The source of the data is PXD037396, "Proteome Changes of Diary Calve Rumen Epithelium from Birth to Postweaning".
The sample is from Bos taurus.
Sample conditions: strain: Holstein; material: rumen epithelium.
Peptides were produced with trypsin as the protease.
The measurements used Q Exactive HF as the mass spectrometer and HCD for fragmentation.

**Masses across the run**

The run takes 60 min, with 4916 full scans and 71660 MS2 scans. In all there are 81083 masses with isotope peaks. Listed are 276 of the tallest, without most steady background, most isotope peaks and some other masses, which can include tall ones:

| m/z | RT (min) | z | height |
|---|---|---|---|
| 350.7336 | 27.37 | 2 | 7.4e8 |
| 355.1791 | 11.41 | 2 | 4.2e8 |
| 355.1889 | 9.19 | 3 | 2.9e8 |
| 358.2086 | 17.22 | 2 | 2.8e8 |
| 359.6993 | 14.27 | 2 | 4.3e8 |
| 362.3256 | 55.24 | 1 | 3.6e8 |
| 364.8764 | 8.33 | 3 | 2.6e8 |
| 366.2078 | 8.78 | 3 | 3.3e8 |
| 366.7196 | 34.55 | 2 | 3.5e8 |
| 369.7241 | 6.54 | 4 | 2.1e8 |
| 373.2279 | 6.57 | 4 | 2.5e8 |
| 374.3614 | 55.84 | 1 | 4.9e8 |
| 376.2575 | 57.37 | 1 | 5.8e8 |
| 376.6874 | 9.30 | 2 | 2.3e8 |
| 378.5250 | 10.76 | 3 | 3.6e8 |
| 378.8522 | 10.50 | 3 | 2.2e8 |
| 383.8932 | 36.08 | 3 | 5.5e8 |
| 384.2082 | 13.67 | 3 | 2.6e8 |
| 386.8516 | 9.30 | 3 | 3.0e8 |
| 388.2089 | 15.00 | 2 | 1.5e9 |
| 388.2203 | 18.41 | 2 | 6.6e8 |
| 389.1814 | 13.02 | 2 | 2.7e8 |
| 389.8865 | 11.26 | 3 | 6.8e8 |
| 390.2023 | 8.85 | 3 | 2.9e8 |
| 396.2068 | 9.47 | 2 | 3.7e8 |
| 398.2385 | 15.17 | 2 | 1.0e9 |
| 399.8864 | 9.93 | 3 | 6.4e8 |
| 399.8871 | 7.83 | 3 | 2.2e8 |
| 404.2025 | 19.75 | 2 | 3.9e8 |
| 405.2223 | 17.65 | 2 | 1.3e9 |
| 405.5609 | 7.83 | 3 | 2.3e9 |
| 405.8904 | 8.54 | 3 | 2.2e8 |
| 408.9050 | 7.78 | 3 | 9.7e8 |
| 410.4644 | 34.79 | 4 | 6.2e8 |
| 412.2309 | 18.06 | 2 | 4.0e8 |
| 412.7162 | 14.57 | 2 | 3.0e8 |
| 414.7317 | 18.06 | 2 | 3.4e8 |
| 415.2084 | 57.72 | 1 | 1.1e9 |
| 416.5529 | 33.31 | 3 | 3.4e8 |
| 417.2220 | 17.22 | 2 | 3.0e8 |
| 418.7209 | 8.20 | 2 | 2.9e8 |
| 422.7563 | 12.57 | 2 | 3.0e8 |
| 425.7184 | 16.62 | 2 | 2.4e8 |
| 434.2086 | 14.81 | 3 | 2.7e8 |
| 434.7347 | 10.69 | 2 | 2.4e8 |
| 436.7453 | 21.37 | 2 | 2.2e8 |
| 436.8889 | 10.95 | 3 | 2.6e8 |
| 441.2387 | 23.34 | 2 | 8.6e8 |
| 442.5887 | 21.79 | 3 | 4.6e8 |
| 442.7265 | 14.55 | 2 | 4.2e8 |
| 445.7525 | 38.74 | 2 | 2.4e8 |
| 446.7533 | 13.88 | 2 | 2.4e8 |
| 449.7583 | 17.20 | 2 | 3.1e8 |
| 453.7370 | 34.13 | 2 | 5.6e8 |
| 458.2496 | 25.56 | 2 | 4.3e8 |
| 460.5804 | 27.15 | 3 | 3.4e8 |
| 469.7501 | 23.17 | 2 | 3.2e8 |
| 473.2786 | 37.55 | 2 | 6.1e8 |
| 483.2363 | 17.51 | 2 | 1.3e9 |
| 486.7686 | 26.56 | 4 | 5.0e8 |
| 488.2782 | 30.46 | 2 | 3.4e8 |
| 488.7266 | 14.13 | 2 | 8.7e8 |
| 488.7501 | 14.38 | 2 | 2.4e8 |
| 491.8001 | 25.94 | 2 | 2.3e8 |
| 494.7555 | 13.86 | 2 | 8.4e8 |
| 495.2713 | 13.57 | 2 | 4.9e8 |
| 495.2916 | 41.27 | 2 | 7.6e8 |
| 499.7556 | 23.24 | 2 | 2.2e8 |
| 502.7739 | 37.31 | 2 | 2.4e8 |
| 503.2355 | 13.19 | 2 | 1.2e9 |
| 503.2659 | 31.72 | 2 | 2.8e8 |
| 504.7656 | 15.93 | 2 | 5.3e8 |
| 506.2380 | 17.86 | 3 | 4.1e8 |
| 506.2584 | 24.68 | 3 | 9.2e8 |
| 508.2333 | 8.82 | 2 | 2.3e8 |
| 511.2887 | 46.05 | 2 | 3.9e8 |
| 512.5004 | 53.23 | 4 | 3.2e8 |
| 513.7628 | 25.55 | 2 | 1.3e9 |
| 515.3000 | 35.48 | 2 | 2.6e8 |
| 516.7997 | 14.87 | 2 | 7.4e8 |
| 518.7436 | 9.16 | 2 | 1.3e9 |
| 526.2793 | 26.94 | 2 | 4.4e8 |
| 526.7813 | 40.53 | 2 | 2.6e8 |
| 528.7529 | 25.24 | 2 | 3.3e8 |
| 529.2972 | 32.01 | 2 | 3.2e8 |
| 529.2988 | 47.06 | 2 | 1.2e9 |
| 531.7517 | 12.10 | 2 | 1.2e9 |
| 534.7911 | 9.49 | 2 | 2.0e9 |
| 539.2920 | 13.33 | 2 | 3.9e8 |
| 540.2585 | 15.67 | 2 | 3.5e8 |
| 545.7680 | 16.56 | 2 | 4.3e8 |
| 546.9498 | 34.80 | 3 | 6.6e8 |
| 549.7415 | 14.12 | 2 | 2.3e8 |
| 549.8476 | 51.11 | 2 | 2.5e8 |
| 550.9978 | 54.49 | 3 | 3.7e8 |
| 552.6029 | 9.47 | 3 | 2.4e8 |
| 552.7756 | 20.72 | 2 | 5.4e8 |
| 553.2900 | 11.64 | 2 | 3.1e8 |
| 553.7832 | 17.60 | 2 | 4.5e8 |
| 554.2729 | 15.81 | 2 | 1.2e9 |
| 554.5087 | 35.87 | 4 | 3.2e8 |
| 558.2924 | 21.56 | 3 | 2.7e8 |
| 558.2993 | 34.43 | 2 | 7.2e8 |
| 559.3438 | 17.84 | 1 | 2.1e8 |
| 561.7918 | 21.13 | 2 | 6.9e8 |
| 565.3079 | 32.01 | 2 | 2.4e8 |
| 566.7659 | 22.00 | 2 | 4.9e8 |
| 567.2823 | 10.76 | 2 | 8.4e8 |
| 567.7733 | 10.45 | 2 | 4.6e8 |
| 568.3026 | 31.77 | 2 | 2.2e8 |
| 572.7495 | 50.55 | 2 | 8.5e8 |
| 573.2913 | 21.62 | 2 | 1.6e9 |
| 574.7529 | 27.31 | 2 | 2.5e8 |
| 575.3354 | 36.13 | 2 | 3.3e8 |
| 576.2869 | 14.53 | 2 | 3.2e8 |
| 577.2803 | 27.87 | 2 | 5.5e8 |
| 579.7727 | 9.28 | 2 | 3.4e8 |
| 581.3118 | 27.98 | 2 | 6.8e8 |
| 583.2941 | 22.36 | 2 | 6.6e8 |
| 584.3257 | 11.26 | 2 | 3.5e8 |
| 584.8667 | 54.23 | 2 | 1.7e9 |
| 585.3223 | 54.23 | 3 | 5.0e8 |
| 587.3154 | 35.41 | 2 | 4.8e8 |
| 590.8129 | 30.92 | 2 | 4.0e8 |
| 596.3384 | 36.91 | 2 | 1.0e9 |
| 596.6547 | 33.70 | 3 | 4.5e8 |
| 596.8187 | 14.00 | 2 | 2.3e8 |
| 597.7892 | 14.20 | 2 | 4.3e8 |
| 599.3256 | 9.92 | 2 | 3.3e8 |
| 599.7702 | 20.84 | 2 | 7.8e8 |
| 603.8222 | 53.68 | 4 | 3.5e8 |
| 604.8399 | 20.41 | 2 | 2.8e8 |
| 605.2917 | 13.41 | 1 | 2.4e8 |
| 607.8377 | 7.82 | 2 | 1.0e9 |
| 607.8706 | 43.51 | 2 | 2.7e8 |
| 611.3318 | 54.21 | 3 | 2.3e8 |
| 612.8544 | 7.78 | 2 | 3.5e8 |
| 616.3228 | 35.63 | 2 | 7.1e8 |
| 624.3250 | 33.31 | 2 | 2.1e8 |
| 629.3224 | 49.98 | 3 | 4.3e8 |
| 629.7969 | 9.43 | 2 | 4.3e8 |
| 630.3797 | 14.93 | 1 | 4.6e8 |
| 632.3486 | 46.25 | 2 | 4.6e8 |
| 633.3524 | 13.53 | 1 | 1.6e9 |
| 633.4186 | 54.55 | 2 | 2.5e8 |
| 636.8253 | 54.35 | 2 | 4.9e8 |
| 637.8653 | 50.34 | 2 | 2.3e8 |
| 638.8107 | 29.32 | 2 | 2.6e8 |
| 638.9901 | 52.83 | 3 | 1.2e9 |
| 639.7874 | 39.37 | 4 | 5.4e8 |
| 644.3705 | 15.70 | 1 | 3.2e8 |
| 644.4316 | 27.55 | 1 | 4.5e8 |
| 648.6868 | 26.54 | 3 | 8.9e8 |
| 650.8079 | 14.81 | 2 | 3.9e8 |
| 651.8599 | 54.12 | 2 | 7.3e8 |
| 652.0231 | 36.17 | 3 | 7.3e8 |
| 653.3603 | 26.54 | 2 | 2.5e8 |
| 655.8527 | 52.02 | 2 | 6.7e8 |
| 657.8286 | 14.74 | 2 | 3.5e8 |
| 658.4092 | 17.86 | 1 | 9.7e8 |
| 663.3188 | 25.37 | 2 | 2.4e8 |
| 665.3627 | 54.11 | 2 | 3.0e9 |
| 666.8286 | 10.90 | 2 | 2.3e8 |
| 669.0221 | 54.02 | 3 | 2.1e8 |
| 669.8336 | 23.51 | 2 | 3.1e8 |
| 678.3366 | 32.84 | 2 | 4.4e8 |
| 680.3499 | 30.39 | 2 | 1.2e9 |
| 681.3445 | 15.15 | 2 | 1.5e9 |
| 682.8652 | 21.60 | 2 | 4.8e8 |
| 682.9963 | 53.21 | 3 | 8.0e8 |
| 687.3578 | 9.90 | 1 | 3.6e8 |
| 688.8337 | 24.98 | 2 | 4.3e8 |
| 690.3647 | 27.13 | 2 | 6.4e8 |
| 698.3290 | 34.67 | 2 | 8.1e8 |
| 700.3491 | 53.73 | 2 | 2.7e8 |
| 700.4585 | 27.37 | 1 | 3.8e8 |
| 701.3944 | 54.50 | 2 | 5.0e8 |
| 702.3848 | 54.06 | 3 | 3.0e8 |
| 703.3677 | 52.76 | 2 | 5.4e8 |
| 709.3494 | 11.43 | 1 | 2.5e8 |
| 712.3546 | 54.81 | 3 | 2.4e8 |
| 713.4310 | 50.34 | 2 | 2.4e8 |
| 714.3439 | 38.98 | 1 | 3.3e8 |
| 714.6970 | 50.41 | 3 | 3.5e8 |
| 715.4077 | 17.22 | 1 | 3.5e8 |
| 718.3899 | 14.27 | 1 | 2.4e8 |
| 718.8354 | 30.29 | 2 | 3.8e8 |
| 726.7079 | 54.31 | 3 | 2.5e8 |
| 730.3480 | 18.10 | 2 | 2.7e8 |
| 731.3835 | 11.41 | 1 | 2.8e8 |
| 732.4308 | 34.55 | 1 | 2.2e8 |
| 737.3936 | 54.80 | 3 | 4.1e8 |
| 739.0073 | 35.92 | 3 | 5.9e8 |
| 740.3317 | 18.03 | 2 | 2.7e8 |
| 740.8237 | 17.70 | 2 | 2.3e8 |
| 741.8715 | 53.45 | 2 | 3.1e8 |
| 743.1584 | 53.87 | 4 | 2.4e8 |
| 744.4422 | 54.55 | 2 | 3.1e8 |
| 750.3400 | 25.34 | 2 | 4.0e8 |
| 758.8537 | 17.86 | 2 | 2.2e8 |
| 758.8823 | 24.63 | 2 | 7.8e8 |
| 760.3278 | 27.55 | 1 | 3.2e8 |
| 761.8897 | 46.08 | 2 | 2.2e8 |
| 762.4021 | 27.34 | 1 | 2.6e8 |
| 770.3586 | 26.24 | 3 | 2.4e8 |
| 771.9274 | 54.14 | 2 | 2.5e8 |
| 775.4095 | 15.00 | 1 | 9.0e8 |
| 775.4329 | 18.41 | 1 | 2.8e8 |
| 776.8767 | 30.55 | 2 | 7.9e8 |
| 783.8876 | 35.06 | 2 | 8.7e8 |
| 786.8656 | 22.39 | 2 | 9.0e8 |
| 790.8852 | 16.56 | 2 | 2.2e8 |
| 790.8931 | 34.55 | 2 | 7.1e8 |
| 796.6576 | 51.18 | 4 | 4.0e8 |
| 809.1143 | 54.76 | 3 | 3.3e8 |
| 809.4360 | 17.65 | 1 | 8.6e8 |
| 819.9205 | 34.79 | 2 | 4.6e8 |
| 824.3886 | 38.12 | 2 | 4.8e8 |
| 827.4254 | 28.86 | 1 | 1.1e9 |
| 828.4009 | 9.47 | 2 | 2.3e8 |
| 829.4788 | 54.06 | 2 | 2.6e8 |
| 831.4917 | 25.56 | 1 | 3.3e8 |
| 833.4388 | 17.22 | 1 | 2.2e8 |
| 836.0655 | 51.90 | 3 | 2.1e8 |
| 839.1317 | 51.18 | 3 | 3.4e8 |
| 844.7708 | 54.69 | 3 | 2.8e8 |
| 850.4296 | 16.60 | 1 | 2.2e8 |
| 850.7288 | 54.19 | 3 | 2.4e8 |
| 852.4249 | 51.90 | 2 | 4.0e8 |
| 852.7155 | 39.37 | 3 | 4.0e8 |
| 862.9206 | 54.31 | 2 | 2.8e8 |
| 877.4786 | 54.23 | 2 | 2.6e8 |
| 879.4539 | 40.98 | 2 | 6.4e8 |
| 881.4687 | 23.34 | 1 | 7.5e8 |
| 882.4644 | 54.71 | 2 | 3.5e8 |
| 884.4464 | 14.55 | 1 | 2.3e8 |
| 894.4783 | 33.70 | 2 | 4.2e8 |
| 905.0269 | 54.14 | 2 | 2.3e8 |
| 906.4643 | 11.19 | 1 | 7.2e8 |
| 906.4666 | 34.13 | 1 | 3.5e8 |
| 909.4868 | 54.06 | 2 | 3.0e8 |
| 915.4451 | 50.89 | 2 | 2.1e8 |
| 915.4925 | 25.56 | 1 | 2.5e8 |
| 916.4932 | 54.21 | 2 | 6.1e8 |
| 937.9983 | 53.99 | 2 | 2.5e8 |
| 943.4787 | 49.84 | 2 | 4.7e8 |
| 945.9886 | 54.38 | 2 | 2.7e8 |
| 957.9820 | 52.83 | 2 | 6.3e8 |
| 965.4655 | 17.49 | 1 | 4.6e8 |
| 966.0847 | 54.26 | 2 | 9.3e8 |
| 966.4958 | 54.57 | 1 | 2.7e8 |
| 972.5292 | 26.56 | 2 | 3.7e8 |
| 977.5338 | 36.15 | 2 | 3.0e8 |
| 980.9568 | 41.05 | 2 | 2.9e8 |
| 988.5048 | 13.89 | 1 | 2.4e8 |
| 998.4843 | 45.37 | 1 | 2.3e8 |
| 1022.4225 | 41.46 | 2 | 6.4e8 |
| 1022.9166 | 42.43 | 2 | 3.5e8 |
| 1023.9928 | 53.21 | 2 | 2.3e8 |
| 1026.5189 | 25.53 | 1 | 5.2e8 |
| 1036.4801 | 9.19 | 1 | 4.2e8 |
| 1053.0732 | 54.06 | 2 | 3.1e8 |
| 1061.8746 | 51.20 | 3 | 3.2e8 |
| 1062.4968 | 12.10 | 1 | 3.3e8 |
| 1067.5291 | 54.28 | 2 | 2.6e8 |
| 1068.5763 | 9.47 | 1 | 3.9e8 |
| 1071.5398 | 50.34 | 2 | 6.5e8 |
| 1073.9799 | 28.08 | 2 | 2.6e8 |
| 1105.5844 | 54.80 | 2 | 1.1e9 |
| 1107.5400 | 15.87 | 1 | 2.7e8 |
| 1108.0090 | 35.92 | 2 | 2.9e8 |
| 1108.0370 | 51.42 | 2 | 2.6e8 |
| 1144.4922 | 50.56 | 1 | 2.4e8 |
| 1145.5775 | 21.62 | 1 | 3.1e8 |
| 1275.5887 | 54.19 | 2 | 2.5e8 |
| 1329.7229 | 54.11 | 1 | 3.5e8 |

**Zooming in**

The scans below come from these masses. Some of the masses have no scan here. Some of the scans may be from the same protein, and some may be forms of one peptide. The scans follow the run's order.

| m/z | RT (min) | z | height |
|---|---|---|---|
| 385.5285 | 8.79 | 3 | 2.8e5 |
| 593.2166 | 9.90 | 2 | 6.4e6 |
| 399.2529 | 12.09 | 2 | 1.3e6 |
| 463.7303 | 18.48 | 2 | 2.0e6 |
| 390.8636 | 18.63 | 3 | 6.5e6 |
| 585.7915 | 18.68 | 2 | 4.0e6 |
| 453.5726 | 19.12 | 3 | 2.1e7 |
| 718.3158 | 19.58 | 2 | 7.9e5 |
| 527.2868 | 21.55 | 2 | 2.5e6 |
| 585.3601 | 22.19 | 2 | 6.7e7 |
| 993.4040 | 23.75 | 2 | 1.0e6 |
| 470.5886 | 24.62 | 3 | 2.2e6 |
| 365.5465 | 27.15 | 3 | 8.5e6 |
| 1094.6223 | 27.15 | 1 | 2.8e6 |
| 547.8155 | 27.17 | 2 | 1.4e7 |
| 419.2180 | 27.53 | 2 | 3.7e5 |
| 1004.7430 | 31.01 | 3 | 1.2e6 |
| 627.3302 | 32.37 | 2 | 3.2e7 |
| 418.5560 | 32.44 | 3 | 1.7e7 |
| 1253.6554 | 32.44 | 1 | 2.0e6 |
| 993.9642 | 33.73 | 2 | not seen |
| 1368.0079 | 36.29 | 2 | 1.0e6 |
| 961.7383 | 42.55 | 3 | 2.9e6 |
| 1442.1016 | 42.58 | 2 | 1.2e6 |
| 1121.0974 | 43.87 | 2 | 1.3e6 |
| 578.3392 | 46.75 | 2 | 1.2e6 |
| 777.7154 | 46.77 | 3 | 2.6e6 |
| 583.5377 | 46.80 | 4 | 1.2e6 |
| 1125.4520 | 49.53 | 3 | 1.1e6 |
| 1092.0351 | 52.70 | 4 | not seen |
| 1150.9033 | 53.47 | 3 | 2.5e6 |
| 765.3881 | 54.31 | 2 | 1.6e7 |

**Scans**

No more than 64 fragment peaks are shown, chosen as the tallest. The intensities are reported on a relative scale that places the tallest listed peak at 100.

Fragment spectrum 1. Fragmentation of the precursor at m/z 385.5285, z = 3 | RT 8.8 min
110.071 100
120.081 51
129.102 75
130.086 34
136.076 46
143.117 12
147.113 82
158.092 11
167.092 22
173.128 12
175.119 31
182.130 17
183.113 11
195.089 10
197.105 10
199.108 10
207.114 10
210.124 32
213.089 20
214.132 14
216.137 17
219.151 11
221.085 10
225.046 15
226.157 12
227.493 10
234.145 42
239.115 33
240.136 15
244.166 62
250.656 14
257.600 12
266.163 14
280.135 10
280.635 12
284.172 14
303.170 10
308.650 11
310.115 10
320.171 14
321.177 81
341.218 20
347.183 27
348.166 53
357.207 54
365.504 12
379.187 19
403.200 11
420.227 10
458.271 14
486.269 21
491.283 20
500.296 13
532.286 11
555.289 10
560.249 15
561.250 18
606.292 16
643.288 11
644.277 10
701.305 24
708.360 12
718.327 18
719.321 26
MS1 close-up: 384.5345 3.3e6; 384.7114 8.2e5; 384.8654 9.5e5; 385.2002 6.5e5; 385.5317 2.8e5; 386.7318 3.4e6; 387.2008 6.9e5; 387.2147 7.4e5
First choice: KQYDSFTHK at M+1
Confidence in the match: strong, 95%
Source protein: Transmembrane emp24 protein transport domain containing 3 (TMED3, A2VDW4)
Ions assigned: 110.071 = Imm-H, 147.113 = y1, 129.102 = y1-H2O, 120.081 = b2-H2O²⁺, 136.076 = Imm-Y, 130.086 = y1-NH3, 379.187 = precursor-H2O³⁺, 240.136 = b2-NH3, 284.172 = y2, 266.163 = y2-H2O, 403.200 = b3-NH3, 532.286 = y4, 420.227 = b3

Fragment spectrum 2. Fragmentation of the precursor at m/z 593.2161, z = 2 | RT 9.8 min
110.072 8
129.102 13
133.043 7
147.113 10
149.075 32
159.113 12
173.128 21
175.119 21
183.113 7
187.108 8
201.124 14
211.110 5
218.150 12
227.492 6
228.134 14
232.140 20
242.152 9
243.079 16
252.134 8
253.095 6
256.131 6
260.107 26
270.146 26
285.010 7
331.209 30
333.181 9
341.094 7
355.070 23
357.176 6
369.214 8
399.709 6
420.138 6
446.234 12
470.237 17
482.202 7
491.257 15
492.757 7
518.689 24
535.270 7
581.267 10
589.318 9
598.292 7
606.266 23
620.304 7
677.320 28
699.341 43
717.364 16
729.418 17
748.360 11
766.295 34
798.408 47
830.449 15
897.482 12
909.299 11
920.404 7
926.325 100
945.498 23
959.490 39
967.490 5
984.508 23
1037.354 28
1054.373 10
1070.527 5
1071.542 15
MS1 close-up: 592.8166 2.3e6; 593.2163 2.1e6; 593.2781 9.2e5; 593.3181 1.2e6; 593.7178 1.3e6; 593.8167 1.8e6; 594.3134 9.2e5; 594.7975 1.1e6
First choice: MQC[Carbamidomethyl]C[Carbamidomethyl]C[Carbamidomethyl]DVGR
Confidence in the match: very strong, 99%
Source protein: Fibrillin-1 (FBN1, P98133)
Ions assigned: 926.325 = y7, 766.295 = y6, 331.209 = y3, 1037.354 = y8-NH3, 260.107 = b2, 518.689 = y8-H2O²⁺, 606.266 = y5, 175.119 = y1, 232.140 = y2, 243.079 = b2-NH3, 446.234 = y4, 909.299 = y7-NH3, 133.043 = Imm-C(cam), 420.138 = b3
Likely interfering peptide: LSSVVTQHDAK (2+), giving 147.113 = y1, 201.124 = b2, 218.150 = y2, 470.237 = y4, 598.292 = y5, 699.341 = y6, 798.408 = y7, 897.482 = y8, 984.508 = y9, 1071.542 = y10

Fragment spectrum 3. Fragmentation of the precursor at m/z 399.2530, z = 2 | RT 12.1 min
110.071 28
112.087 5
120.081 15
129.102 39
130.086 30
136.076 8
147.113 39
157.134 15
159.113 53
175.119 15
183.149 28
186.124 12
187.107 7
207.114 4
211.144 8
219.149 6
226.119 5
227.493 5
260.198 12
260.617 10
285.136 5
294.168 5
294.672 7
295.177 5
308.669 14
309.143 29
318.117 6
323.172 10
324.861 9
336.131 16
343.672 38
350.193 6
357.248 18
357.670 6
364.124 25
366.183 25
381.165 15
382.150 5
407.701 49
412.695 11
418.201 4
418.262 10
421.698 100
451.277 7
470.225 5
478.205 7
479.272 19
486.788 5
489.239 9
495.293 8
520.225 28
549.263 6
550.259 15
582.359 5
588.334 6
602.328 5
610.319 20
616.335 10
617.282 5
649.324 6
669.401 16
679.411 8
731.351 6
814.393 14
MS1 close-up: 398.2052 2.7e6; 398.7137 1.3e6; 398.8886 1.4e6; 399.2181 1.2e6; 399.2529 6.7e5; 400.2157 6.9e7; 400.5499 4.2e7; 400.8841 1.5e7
First choice: KGVQLPR
Confidence in the match: moderate, 75%
Source protein: Phosphoenolpyruvate carboxykinase [GTP], mitochondrial (PCK2, F1MDS3), if the peptide is right
Ions assigned: 669.401 = y6, 175.119 = y1, 186.124 = b2, 112.087 = Imm-R-NH3

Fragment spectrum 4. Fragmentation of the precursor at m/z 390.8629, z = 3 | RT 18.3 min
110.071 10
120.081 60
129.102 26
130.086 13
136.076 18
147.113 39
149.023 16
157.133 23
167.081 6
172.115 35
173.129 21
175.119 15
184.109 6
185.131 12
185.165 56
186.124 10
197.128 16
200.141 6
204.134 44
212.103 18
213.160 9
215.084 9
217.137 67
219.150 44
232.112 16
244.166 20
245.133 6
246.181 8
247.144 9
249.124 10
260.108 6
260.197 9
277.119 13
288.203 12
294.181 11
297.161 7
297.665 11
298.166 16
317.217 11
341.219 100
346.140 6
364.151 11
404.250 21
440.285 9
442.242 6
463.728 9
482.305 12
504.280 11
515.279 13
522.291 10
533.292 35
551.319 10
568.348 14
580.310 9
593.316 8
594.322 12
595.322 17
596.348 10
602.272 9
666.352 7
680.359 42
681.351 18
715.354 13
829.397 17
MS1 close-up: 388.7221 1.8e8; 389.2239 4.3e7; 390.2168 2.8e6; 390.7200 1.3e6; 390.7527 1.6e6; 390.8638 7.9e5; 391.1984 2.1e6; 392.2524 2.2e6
First choice: MIPNLC[Carbamidomethyl]THGK
Confidence in the match: very strong, 99%
Source protein: Fibrillin-1 (FBN1, P98133)
Ions assigned: 217.137 = a2, 204.134 = y2, 147.113 = y1, 129.102 = y1-H2O, 829.397 = y7, 130.086 = y1-NH3, 715.354 = y6, 110.071 = Imm-H, 186.124 = y2-H2O, 602.272 = y5, 463.728 = y8²⁺, 442.242 = y4, 245.133 = b2

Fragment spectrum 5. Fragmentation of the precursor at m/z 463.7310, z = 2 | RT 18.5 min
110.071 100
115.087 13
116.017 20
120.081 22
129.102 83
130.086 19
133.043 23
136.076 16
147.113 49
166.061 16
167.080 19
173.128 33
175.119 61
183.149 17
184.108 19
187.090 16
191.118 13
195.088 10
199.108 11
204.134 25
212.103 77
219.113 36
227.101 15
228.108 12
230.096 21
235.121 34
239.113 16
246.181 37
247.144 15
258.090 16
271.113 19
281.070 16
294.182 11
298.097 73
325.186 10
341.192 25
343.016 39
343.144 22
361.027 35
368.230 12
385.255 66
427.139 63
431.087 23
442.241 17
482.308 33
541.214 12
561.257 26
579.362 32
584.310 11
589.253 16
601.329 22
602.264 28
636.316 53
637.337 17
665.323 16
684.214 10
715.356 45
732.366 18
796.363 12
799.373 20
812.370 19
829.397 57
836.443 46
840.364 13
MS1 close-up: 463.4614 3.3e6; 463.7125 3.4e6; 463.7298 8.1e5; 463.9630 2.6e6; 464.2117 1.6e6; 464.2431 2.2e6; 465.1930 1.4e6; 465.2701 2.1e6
Against scan 4, the neutral mass is about 244.12 Da lighter. Shared peaks include that scan's y1, y2, y4, y6 and y7.
First choice: PNLC[Carbamidomethyl]THGK
Confidence in the match: very strong, 99%
Source protein: Fibrillin-1 (FBN1, P98133)
Ions assigned: 110.071 = Imm-H, 129.102 = y1-H2O, 212.103 = b2, 829.397 = y7, 147.113 = y1, 715.356 = y6, 204.134 = y2, 341.192 = y3, 133.043 = Imm-C(cam), 184.108 = a2, 130.086 = y1-NH3, 812.370 = y7-NH3, 442.241 = y4, 325.186 = b3

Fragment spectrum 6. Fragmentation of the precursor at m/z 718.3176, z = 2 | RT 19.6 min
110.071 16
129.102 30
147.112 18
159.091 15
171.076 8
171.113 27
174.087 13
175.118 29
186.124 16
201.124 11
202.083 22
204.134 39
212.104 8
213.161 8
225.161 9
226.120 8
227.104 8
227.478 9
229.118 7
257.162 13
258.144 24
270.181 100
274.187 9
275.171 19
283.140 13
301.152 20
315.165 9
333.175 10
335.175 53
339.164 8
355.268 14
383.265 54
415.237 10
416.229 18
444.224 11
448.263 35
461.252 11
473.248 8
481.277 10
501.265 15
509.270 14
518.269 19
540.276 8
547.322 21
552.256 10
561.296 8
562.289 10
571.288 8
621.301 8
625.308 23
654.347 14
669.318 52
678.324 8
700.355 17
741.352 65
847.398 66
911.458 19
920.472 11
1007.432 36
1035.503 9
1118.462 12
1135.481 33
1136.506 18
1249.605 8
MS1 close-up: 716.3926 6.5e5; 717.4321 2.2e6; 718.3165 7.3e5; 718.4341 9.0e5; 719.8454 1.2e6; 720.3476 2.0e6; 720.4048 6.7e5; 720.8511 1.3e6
First choice: NSVQC[Carbamidomethyl]PESMEVR
Confidence in the match: very strong, 99%
Source protein: Lipopolysaccharide-responsive and beige-like anchor protein (LRBA, A0A3Q1MGD3)
Ions assigned: 847.398 = y7, 1007.432 = y8, 1135.481 = y9, 175.118 = y1, 202.083 = b2, 301.152 = b3, 257.162 = y2-NH3, 283.140 = b3-H2O, 174.087 = a2, 1118.462 = y9-NH3, 274.187 = y2, 315.165 = internal SVQ, 621.301 = y5

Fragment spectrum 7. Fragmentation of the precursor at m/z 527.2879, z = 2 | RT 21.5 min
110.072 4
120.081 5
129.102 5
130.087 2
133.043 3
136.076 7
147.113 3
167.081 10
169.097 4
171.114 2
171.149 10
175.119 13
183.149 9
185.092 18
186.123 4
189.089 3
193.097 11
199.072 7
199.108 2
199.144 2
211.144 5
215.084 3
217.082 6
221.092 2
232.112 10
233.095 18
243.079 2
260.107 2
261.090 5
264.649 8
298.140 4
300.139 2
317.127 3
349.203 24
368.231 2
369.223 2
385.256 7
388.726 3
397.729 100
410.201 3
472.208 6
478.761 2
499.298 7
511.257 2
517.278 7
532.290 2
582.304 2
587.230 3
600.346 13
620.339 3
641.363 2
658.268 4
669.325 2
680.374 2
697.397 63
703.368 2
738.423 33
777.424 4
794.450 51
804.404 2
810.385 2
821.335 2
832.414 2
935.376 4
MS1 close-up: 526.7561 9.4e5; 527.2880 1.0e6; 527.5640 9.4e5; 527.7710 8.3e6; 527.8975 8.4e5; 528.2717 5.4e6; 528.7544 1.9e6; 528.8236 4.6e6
First choice: DTVPLPAGGAR
Confidence in the match: strong, 90%
Source protein: Phosphoenolpyruvate carboxykinase [GTP], mitochondrial (PCK2, F1MDS3)
Ions assigned: 738.423 = y8, 175.119 = y1, 264.649 = y6²⁺, 199.072 = b2-H2O, 217.082 = b2, 298.140 = b3-H2O, 189.089 = a2, 511.257 = y6-NH3, 641.363 = y7
Likely interfering peptide: EMPPTNPIR (2+), giving 261.090 = b2, 385.256 = y3, 499.298 = y4, 600.346 = y5, 697.397 = y6, 794.450 = y7

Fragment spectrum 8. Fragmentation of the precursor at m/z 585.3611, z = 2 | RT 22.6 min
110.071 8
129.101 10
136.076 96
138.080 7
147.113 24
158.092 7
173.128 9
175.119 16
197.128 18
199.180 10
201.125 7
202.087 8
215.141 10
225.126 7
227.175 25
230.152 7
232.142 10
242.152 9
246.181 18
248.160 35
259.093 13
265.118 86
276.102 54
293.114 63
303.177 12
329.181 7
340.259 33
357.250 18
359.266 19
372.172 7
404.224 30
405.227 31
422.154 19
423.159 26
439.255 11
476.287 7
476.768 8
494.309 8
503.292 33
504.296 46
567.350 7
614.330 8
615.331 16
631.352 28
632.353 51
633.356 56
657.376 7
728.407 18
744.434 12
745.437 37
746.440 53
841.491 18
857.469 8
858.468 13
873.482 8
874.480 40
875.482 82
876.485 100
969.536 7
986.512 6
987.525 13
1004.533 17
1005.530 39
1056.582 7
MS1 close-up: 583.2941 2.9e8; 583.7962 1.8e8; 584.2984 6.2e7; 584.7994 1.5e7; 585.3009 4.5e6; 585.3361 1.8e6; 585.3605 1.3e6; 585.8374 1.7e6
First choice: unknown

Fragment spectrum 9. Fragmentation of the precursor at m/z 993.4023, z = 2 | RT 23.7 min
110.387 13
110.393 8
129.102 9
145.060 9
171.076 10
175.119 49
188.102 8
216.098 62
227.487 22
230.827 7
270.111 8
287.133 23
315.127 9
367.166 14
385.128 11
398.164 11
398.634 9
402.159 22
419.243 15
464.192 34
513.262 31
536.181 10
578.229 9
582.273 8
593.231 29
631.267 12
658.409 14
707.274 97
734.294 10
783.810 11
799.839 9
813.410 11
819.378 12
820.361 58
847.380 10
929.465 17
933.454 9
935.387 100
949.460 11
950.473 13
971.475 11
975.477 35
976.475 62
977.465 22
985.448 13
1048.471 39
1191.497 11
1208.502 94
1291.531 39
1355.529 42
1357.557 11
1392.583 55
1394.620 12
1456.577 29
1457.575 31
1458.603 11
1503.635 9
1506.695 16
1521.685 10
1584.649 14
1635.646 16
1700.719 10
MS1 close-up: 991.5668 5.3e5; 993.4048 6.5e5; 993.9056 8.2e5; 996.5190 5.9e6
First choice: TNADQTM[Oxidation]C[Carbamidomethyl]LDINEC[Carbamidomethyl]ER
Confidence in the match: very strong, 99%
Source protein: Fibrillin-1 (FBN1, P98133)
Ions assigned: 935.387 = y7, 707.274 = y5, 1208.502 = y9, 216.098 = b2, 820.361 = y6, 1392.583 = y11-CH4SO, 175.119 = y1, 1355.529 = y10, 1291.531 = y10-CH4SO, 1048.471 = y8, 464.192 = y3, 1457.575 = y11 iso1, 593.231 = y4, 1456.577 = y11, 287.133 = b3, 402.159 = b4, 1584.649 = y12, 631.267 = b6, 385.128 = b4-NH3, 783.810 = y12-H2O²⁺, 536.181 = internal M[Oxidation]C[Carbamidomethyl]LD, 315.127 = internal ADQ, 270.111 = b3-NH3, 188.102 = a2

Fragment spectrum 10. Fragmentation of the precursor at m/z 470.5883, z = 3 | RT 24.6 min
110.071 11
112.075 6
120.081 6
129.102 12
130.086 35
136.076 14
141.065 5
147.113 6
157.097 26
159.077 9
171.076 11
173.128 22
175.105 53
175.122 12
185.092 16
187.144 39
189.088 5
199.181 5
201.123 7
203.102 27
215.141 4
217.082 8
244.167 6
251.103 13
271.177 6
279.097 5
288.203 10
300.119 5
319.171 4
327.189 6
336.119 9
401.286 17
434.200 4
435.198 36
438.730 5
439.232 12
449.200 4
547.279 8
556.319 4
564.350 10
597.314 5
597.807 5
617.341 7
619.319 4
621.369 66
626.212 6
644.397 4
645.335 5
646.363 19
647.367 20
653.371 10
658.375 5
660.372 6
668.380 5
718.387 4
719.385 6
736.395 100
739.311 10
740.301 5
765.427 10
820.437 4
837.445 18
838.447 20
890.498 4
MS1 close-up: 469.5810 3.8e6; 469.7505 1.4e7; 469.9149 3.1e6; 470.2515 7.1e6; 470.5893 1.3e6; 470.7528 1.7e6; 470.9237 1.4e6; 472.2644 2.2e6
First choice: RDYPLPDVAHVK
Confidence in the match: strong, 90%
Source protein: Cytochrome c oxidase subunit 4 isoform 1, mitochondrial (COX4I1, P00423)
Ions assigned: 435.198 = b3, 130.086 = y1-NH3, 136.076 = Imm-Y, 129.102 = y1-H2O, 110.071 = Imm-H, 765.427 = y7, 617.341 = a5, 147.113 = y1, 645.335 = b5

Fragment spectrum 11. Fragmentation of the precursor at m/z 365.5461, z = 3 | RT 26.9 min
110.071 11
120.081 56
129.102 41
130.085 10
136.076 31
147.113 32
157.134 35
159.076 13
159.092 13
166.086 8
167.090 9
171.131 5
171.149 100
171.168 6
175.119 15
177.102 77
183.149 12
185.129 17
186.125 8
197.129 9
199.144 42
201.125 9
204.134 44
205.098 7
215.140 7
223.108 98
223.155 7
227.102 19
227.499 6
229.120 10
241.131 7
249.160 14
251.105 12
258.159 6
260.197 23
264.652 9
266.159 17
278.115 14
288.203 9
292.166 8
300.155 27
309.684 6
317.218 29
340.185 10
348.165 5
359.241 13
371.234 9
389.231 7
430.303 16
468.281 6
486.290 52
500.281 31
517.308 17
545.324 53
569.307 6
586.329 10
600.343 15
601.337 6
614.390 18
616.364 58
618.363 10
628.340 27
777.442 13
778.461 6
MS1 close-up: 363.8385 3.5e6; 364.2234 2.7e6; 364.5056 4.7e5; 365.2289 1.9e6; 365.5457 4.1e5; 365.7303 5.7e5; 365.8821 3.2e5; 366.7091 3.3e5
First choice: GFIYKPELK
Confidence in the match: very strong, 99%
Source protein: Fibrillin-1 (FBN1, P98133)
Ions assigned: 177.102 = a2, 120.081 = Imm-F, 486.290 = y4, 129.102 = y1-H2O, 147.113 = y1, 136.076 = Imm-Y, 260.197 = y2, 614.390 = y5, 777.442 = y6, 130.085 = y1-NH3, 371.234 = y3-H2O, 205.098 = b2, 389.231 = y6²⁺, 468.281 = y4-H2O

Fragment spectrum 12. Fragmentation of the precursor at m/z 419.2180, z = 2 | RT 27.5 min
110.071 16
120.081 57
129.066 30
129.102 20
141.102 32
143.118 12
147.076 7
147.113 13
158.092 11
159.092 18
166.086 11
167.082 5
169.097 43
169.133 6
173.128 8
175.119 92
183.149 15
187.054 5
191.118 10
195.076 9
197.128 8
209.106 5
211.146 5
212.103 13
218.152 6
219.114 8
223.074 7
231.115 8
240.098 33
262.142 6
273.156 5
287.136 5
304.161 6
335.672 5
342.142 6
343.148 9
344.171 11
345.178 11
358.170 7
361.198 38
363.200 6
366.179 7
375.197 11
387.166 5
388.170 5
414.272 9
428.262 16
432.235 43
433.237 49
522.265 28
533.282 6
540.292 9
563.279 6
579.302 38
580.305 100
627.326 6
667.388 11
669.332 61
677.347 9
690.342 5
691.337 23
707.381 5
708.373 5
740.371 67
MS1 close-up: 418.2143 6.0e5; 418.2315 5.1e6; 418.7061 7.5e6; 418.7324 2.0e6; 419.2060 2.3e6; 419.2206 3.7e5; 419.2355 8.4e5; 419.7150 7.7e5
First choice: PAFFAER
Confidence in the match: strong, 90%
Ions assigned: 175.119 = y1, 740.371 = y6, 669.332 = y5, 120.081 = Imm-F, 169.097 = b2, 141.102 = a2, 522.265 = y4, 158.092 = y1-NH3, 375.197 = y3, 358.170 = y3-NH3, 366.179 = internal AFF, 304.161 = y2, 287.136 = y2-NH3

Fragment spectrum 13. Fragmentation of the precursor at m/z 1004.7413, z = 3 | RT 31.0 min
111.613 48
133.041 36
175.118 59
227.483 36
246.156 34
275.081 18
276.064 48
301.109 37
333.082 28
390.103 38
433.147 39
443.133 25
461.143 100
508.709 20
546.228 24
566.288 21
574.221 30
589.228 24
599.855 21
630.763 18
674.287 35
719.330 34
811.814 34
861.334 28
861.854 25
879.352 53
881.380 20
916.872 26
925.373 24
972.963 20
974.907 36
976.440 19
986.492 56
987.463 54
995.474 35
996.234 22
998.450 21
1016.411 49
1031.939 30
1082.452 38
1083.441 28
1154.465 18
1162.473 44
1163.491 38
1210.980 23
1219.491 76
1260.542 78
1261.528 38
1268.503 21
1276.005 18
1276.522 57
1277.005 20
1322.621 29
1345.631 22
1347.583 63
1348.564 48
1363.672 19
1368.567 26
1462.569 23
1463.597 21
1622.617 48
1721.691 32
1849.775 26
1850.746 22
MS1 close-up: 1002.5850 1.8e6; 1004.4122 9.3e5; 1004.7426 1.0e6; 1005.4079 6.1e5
First choice: C[Carbamidomethyl]DGGAINC[Carbamidomethyl]TNVQVC[Carbamidomethyl]DSPFHC[Carbamidomethyl]SQEEAR at M+1
Confidence in the match: strong, 85%
Alternatives: C[Carbamidomethyl]DGGAIN[Deamidated]C[Carbamidomethyl]TNVQVC[Carbamidomethyl]DSPFHC[Carbamidomethyl]SQEEAR (very weak, 15%)
Source protein: inorganic diphosphatase (PPA2, A0A3Q1LXA8)
Ions assigned, assuming the first: 461.143 = b5, 1260.542 = y10, 1219.491 = y20²⁺, 1347.583 = y11, 175.118 = y1, 879.352 = y7, 1016.411 = y8, 1622.617 = y13, 276.064 = b2, 1162.473 = b11, 433.147 = a5, 390.103 = b4, 1163.491 = y9, 1082.452 = y18²⁺, 133.041 = a1, 974.907 = y16²⁺, 674.287 = y11²⁺, 246.156 = y2, 719.330 = y6, 811.814 = y13²⁺, 1721.691 = y14, 574.221 = b6, 1031.939 = y17²⁺, 333.082 = b3, 861.334 = y14²⁺, 916.872 = y15-NH3²⁺, 1368.567 = y24²⁺, 1849.775 = y15, 443.133 = b5-H2O, 925.373 = y15²⁺, 546.228 = a6, 1210.980 = y20-NH3²⁺, 1462.569 = y12, 508.709 = y8²⁺, 630.763 = y10²⁺, 275.081 = internal NC[Carbamidomethyl]

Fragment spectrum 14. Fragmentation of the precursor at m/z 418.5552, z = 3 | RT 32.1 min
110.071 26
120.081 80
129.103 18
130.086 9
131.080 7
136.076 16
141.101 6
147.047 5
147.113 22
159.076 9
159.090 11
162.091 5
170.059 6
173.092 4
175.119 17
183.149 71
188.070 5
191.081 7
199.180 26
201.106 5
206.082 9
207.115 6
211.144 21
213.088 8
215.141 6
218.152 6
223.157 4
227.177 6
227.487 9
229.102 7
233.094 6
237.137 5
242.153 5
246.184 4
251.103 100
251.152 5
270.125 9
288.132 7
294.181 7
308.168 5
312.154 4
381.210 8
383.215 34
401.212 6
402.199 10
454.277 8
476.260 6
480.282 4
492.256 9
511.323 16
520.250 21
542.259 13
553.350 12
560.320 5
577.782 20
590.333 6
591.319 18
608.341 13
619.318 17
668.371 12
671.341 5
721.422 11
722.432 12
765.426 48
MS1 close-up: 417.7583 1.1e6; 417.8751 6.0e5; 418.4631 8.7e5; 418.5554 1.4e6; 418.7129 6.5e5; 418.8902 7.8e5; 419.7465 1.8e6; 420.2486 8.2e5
First choice: DYPLPDVAHVK
Confidence in the match: very strong, 99%
Source protein: Cytochrome c oxidase subunit 4 isoform 1, mitochondrial (COX4I1, P00423)
Ions assigned: 251.103 = a2, 765.426 = y7, 383.215 = y7²⁺, 110.071 = Imm-H, 147.113 = y1, 520.250 = internal PDVAH, 129.103 = y1-H2O, 619.318 = internal PDVAHV, 136.076 = Imm-Y, 553.350 = y5, 668.371 = y6, 130.086 = y1-NH3, 454.277 = y4, 312.154 = internal PDV, 246.184 = y2

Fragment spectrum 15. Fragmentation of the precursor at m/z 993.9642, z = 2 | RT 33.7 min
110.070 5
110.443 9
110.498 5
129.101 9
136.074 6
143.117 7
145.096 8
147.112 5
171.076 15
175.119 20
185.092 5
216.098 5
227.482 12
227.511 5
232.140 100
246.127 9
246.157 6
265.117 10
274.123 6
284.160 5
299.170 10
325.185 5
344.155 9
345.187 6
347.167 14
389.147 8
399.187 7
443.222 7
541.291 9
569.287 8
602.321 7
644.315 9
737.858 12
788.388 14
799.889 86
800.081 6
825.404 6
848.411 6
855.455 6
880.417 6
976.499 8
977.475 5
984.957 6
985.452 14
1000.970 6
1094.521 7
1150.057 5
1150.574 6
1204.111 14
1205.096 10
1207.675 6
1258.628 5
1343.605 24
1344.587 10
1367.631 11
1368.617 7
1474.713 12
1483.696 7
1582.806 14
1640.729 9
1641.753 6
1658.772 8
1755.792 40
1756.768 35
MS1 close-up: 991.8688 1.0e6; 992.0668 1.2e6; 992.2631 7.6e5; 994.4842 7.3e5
First choice: C[Carbamidomethyl]IDVRPGYC[Carbamidomethyl]YTALAN[Deamidated]GR
Confidence in the match: strong, 85%
Source protein: Fibrillin-1 (FBN1, P98133)
Ions assigned: 232.140 = y2, 799.889 = y14²⁺, 1755.792 = b15, 1343.605 = y12, 175.119 = y1, 985.452 = precursor-NH3²⁺, 347.167 = y3, 265.117 = internal YT, 644.315 = b5, 246.127 = a2, 1640.729 = b14, 389.147 = b3, 602.321 = y6, 136.074 = Imm-Y, 848.411 = y8-H2O, 984.957 = precursor-H2O²⁺, 274.123 = b2

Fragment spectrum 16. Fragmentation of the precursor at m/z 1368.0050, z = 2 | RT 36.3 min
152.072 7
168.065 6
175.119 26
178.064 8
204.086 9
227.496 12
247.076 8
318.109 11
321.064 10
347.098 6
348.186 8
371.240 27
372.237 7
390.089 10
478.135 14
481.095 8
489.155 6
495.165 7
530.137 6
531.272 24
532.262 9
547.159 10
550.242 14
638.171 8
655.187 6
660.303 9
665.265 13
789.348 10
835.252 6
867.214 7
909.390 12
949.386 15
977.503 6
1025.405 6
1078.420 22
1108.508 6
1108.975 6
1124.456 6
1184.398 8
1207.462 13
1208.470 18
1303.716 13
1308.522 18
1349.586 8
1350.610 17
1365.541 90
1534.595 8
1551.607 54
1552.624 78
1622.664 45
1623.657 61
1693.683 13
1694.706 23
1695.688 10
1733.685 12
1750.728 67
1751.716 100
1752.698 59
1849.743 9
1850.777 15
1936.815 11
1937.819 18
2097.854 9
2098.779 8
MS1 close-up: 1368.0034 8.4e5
First choice: MDAC[Carbamidomethyl]C[Carbamidomethyl]C[Carbamidomethyl]SVGAAWGTEEC[Carbamidomethyl]EEC[Carbamidomethyl]PVR at M+1
Confidence in the match: very strong, 99%
Source protein: Fibrillin-1 (FBN1, P98133)
Ions assigned: 1365.541 = y11, 1750.728 = y15, 1623.657 = y13 iso1, 1551.607 = y12, 1622.664 = y13, 371.240 = y3, 175.119 = y1, 531.272 = y4, 1078.420 = y8, 1208.470 = y9 iso1, 1937.819 = y17 iso1, 1308.522 = y10, 949.386 = y7, 478.135 = b4, 1693.683 = y14, 1207.462 = y9, 1733.685 = y15-NH3, 318.109 = b3, 1936.815 = y17, 789.348 = y6, 660.303 = y5, 1534.595 = y12-NH3, 638.171 = b5, 247.076 = b2, 481.095 = internal C[Carbamidomethyl]C[Carbamidomethyl]C[Carbamidomethyl], 867.214 = b7-H2O

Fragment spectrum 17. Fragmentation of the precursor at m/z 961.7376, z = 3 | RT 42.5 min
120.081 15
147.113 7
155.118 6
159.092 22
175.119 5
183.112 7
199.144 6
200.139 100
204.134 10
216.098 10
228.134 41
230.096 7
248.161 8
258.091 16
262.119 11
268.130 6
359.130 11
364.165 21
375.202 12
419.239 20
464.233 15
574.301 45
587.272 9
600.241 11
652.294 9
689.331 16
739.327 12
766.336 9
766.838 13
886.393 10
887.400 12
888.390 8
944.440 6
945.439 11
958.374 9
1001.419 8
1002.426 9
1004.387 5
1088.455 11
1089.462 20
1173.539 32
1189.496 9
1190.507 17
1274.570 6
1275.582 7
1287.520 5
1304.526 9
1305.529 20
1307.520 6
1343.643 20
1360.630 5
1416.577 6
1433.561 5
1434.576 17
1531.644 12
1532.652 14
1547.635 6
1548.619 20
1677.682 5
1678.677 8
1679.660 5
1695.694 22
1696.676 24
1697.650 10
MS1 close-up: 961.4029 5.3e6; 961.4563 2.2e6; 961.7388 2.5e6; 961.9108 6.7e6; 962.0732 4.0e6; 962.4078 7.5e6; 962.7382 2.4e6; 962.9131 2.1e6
First choice: SQC[Carbamidomethyl]C[Carbamidomethyl]SSLGAAWGSPC[Carbamidomethyl]TPC[Carbamidomethyl]QVDPIC[Carbamidomethyl]GK
Confidence in the match: strong, 90%
Source protein: Fibrillin-1 (FBN1, P98133)
Ions assigned: 574.301 = y5, 1173.539 = y10, 159.092 = Imm-W, 364.165 = y3, 689.331 = y6, 766.838 = y13²⁺ iso1, 600.241 = internal PC[Carbamidomethyl]QVD, 204.134 = y2, 216.098 = b2, 766.336 = y13²⁺, 587.272 = y10²⁺, 1275.582 = y11 iso1, 147.113 = y1, 1274.570 = y11, 1004.387 = b10-H2O
Likely interfering peptide: NIFNEDTSDFSGMSETK (2+), giving 228.134 = b2, 248.161 = y2, 375.202 = b3, 464.233 = y4, 652.294 = y6, 739.327 = y7, 886.393 = y8, 1001.419 = y9, 1088.455 = y10, 1189.496 = y11, 1304.526 = y12

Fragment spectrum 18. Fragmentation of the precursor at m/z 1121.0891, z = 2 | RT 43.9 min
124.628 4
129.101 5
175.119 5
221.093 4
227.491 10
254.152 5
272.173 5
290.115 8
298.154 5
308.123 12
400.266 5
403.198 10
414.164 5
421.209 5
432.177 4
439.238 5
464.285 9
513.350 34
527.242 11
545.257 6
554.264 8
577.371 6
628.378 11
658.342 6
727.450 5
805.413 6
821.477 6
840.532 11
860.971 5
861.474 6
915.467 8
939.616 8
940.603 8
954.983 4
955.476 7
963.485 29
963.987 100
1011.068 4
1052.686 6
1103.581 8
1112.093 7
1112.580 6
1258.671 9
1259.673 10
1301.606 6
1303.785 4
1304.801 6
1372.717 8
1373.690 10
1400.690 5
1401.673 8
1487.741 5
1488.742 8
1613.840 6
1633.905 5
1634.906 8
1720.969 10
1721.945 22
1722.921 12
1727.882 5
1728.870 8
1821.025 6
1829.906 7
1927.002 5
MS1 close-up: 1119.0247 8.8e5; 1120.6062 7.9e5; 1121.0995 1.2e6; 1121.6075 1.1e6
First choice: GYSLVSGGTDN[Deamidated]HLVLVDLRPK
Confidence in the match: very weak, 30%
Alternatives: GYSLVSGGTDNHLVLVDLRPK at M+1 (very weak, 5%)
Source protein: Serine hydroxymethyltransferase, mitochondrial (SHMT2, Q3SZ20), if the peptide is right
Ions assigned, assuming the first: 513.350 = y4, 1721.945 = y16, 308.123 = b3, 628.378 = y5, 840.532 = y7, 403.198 = b4-H2O, 1634.906 = y15, 939.616 = y8, 1728.870 = b17, 1401.673 = b14, 290.115 = b3-H2O, 1112.093 = precursor-H2O²⁺, 1052.686 = y9, 1112.580 = precursor-NH3²⁺, 1613.840 = b16, 861.474 = y16²⁺, 1821.025 = y17, 421.209 = b4, 727.450 = y6, 400.266 = y3, 221.093 = b2, 1011.068 = y19²⁺

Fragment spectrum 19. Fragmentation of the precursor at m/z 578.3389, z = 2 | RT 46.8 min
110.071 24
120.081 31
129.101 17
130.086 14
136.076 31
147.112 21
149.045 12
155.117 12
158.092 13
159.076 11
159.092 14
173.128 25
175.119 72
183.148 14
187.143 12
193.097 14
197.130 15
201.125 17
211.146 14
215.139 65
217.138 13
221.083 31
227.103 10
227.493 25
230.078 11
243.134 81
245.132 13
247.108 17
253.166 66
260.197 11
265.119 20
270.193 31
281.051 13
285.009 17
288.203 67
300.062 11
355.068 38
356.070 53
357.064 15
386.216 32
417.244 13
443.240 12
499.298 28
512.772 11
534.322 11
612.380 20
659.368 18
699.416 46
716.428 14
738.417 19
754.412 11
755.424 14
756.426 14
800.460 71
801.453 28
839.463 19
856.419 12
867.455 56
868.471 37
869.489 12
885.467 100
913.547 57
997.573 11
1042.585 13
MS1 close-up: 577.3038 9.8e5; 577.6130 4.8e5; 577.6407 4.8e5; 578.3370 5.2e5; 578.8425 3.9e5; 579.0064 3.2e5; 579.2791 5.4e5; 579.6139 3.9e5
First choice: IEITSLLPNR
Confidence in the match: very strong, 99%
Source protein: Nucleoporin 43 (NUP43, A0AAA9S719)
Ions assigned: 243.134 = b2, 175.119 = y1, 800.460 = y7, 215.139 = a2, 913.547 = y8, 699.416 = y6, 386.216 = y3, 499.298 = y4, 612.380 = y5, 1042.585 = y9, 158.092 = y1-NH3

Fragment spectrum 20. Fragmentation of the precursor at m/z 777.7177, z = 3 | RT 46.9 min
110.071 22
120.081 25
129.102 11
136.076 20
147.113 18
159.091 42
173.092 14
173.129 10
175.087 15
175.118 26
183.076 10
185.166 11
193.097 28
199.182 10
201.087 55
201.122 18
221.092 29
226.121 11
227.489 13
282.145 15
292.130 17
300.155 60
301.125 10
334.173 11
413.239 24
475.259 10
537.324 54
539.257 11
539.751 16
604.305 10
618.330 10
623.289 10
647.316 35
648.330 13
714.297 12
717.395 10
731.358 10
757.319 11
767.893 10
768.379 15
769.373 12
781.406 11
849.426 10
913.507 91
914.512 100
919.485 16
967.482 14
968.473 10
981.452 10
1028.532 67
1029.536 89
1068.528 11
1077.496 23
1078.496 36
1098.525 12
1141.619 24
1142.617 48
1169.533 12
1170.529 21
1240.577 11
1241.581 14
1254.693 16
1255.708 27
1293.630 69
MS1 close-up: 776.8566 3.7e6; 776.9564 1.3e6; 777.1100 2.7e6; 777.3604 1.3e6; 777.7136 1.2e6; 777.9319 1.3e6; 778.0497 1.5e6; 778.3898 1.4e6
First choice: GYIWNYGALPQTWEDPHRK
Confidence in the match: very strong, 99%
Source protein: inorganic diphosphatase (PPA2, A0A3Q1LXA8)
Ions assigned: 1293.630 = y10, 537.324 = y4, 159.091 = Imm-W, 647.316 = y10²⁺, 221.092 = b2, 193.097 = a2, 110.071 = Imm-H, 136.076 = Imm-Y, 147.113 = y1, 292.130 = internal YGA, 967.482 = y7, 1068.528 = y8, 334.173 = b3, 781.406 = y6, 129.102 = y1-H2O, 757.319 = internal PQTWED, 767.893 = y13²⁺, 849.426 = y14²⁺

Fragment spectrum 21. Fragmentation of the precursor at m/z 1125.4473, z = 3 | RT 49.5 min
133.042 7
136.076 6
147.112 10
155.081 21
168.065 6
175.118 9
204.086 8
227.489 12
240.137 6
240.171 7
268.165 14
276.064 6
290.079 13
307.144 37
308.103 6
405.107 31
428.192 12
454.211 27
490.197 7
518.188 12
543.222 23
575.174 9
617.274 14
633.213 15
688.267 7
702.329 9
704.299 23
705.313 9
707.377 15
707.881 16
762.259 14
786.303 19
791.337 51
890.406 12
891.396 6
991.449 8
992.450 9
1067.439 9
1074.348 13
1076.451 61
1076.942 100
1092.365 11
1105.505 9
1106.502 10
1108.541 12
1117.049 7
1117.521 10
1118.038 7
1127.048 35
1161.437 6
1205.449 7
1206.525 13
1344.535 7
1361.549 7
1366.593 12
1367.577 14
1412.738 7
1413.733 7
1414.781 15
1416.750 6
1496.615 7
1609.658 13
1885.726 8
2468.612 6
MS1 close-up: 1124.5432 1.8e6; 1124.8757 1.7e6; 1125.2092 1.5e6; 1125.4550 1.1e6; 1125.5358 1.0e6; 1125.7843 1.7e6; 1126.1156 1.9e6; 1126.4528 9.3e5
First choice: C[Carbamidomethyl]EDIDEC[Carbamidomethyl]STIPGIC[Carbamidomethyl]DGGEC[Carbamidomethyl]TNTVSSYFC[Carbamidomethyl]K
Confidence in the match: very strong, 99%
Source protein: Fibrillin-1 (FBN1, P98133)
Ions assigned: 1076.451 = y19²⁺, 791.337 = y6, 307.144 = y2, 405.107 = b3, 454.211 = y3, 543.222 = internal PGIC[Carbamidomethyl]D, 704.299 = y5, 155.081 = internal PG, 633.213 = b5, 617.274 = y4, 268.165 = internal IPG, 762.259 = b6, 1206.525 = y10, 1609.658 = y14, 290.079 = b2, 1366.593 = y11, 890.406 = y7, 518.188 = b4, 428.192 = internal PGIC[Carbamidomethyl], 1092.365 = b9-H2O, 1106.502 = y9 iso1, 147.112 = y1, 1067.439 = y19-H2O²⁺, 992.450 = y8 iso1, 1105.505 = y9, 991.449 = y8, 133.042 = a1, 490.197 = a4, 1205.449 = b10-H2O, 136.076 = Imm-Y, 276.064 = internal C[Carbamidomethyl]D, 308.103 = internal FC[Carbamidomethyl]

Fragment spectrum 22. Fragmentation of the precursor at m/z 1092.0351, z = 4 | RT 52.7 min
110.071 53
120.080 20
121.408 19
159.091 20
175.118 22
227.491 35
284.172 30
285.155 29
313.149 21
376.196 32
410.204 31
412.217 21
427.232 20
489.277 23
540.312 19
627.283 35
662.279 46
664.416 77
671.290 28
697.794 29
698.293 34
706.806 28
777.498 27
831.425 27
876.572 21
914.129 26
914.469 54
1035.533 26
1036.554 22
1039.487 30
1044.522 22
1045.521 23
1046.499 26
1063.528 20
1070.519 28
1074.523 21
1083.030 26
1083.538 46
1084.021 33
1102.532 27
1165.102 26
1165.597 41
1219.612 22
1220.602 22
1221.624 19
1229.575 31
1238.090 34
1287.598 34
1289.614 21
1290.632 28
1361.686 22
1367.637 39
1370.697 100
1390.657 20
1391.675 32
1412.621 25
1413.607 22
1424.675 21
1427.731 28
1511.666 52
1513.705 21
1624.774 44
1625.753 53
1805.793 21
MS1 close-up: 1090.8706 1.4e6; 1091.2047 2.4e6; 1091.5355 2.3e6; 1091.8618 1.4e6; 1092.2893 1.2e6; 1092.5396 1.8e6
First choice: AYFQQHGC[Carbamidomethyl]TFTAVIPTNVFGPHDN[Deamidated]FSIEDGHVLPGLIHK
Confidence in the match: very weak, 30%
Alternatives: AYFQQHGC[Carbamidomethyl]TFTAVIPTNVFGPHDNFSIEDGHVLPGLIHK at M+1 (very weak, 30%); AYFQQHGC[Carbamidomethyl]TFTAVIPTN[Deamidated]VFGPHDNFSIEDGHVLPGLIHK (very weak, 10%)
Source protein: GDP-L-fucose synthase (GFUS, A0A3S5ZPJ7), if the peptide is right
Ions assigned, assuming the first: 664.416 = y6, 914.469 = y25³⁺, 110.071 = Imm-H, 1511.666 = b13, 662.279 = b11-H2O²⁺, 1083.538 = y20-NH3²⁺, 1624.774 = b14, 1165.597 = y21²⁺, 698.293 = b12-NH3²⁺, 284.172 = y2, 697.794 = b12-H2O²⁺, 1427.731 = y26²⁺, 671.290 = b11²⁺, 706.806 = b12²⁺, 777.498 = y7, 1083.030 = b19-H2O²⁺, 1412.621 = b12, 876.572 = y8, 412.217 = internal PTNV, 313.149 = internal PTN, 1063.528 = y19²⁺, 120.080 = Imm-F

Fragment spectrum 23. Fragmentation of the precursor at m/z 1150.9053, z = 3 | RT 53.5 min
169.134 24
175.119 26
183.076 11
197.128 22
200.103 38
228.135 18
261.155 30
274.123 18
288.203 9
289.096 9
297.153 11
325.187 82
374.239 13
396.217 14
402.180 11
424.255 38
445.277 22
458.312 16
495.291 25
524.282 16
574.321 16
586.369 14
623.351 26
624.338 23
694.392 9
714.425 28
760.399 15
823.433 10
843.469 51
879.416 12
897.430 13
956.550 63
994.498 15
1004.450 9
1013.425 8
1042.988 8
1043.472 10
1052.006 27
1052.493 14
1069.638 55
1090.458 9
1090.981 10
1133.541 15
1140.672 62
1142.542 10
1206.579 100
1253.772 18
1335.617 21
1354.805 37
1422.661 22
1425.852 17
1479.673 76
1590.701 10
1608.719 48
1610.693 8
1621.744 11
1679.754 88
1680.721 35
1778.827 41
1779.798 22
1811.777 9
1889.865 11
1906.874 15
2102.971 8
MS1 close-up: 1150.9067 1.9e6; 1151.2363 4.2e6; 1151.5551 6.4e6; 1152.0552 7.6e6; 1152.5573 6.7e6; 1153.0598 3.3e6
First choice: LC[Carbamidomethyl]QPEGIHIC[Carbamidomethyl]DGTEAENTATLALLEQQGLIR
Confidence in the match: very strong, 99%
Source protein: Phosphoenolpyruvate carboxykinase [GTP], mitochondrial (PCK2, F1MDS3)
Ions assigned: 956.550 = y8, 1140.672 = y10, 1069.638 = y9, 843.469 = y7, 1354.805 = y12, 714.425 = y6, 175.119 = y1, 1253.772 = y11, 274.123 = b2, 1425.852 = y13, 458.312 = y4, 586.369 = y5, 402.180 = b3, 1090.981 = b20-NH3²⁺, 288.203 = y2, 1090.458 = b20-H2O²⁺, 1610.693 = b14, 1013.425 = b18²⁺

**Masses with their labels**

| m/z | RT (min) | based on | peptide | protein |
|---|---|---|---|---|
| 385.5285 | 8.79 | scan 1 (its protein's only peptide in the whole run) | KQYDSFTHK at M+1 | TMED3 (rests on one peptide) |
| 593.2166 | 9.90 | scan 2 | MQC[Carbamidomethyl]C[Carbamidomethyl]C[Carbamidomethyl]DVGR | FBN1 |
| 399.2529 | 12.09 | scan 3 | KGVQLPR (uncertain) | PCK2, if the peptide is right |
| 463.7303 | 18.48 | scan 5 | PNLC[Carbamidomethyl]THGK | FBN1 |
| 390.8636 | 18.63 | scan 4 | MIPNLC[Carbamidomethyl]THGK | FBN1 |
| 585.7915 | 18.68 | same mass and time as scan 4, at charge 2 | MIPNLC[Carbamidomethyl]THGK | FBN1 |
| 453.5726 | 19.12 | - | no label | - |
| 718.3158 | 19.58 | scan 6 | NSVQC[Carbamidomethyl]PESMEVR | LRBA |
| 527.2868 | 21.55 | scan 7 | DTVPLPAGGAR | PCK2 |
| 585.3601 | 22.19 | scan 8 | no label | - |
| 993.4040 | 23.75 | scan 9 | TNADQTM[Oxidation]C[Carbamidomethyl]LDINEC[Carbamidomethyl]ER | FBN1 |
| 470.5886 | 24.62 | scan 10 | RDYPLPDVAHVK | COX4I1 |
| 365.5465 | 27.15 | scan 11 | GFIYKPELK | FBN1 |
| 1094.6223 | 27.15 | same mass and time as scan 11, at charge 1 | GFIYKPELK | FBN1 |
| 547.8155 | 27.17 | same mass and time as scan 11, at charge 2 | GFIYKPELK | FBN1 |
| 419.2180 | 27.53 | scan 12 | PAFFAER | - |
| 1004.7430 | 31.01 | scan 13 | C[Carbamidomethyl]DGGAINC[Carbamidomethyl]TNVQVC[Carbamidomethyl]DSPFHC[Carbamidomethyl]SQEEAR at M+1 | PPA2 |
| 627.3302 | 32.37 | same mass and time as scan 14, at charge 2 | DYPLPDVAHVK | COX4I1 |
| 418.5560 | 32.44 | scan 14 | DYPLPDVAHVK | COX4I1 |
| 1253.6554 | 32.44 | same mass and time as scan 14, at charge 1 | DYPLPDVAHVK | COX4I1 |
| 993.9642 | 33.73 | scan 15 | C[Carbamidomethyl]IDVRPGYC[Carbamidomethyl]YTALAN[Deamidated]GR | FBN1 |
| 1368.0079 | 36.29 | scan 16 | MDAC[Carbamidomethyl]C[Carbamidomethyl]C[Carbamidomethyl]SVGAAWGTEEC[Carbamidomethyl]EEC[Carbamidomethyl]PVR at M+1 | FBN1 |
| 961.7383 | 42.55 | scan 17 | SQC[Carbamidomethyl]C[Carbamidomethyl]SSLGAAWGSPC[Carbamidomethyl]TPC[Carbamidomethyl]QVDPIC[Carbamidomethyl]GK | FBN1 |
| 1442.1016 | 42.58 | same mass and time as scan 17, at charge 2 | SQC[Carbamidomethyl]C[Carbamidomethyl]SSLGAAWGSPC[Carbamidomethyl]TPC[Carbamidomethyl]QVDPIC[Carbamidomethyl]GK | FBN1 |
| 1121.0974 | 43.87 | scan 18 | GYSLVSGGTDN[Deamidated]HLVLVDLRPK (only a guess) | SHMT2, if the peptide is right |
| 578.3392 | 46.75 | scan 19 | IEITSLLPNR | NUP43 |
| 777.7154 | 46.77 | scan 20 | GYIWNYGALPQTWEDPHRK | PPA2 |
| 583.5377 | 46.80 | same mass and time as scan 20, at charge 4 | GYIWNYGALPQTWEDPHRK | PPA2 |
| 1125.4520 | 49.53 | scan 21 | C[Carbamidomethyl]EDIDEC[Carbamidomethyl]STIPGIC[Carbamidomethyl]DGGEC[Carbamidomethyl]TNTVSSYFC[Carbamidomethyl]K | FBN1 |
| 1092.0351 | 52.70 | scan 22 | AYFQQHGC[Carbamidomethyl]TFTAVIPTNVFGPHDN[Deamidated]FSIEDGHVLPGLIHK (only a guess) | GFUS, if the peptide is right |
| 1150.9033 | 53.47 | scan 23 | LC[Carbamidomethyl]QPEGIHIC[Carbamidomethyl]DGTEAENTATLALLEQQGLIR | PCK2 |
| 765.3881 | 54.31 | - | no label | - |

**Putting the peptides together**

- Scans 2, 4, 5, 9, 11, 15, 16, 17 and 21: 9 peptides of Fibrillin-1 (FBN1, P98133). These scans cover residues 286-314, 328-344, 356-364, 795-803, 873-898, 977-999, 1034-1043 and 1882-1897 of its 2871 residues.
- Scans 7 and 23: 2 peptides of Phosphoenolpyruvate carboxykinase [GTP], mitochondrial (PCK2, F1MDS3). These scans cover residues 54-84 and 118-128 of its 640 residues. Scan 3 may belong here too.
- Scans 10 and 14: 2 peptides of Cytochrome c oxidase subunit 4 isoform 1, mitochondrial (COX4I1, P00423). These scans cover residues 42-53 of its 169 residues.
- Scans 13 and 20: 2 peptides of inorganic diphosphatase (PPA2, A0A3Q1LXA8). These scans cover residues 145-163 and 291-316 of its 342 residues.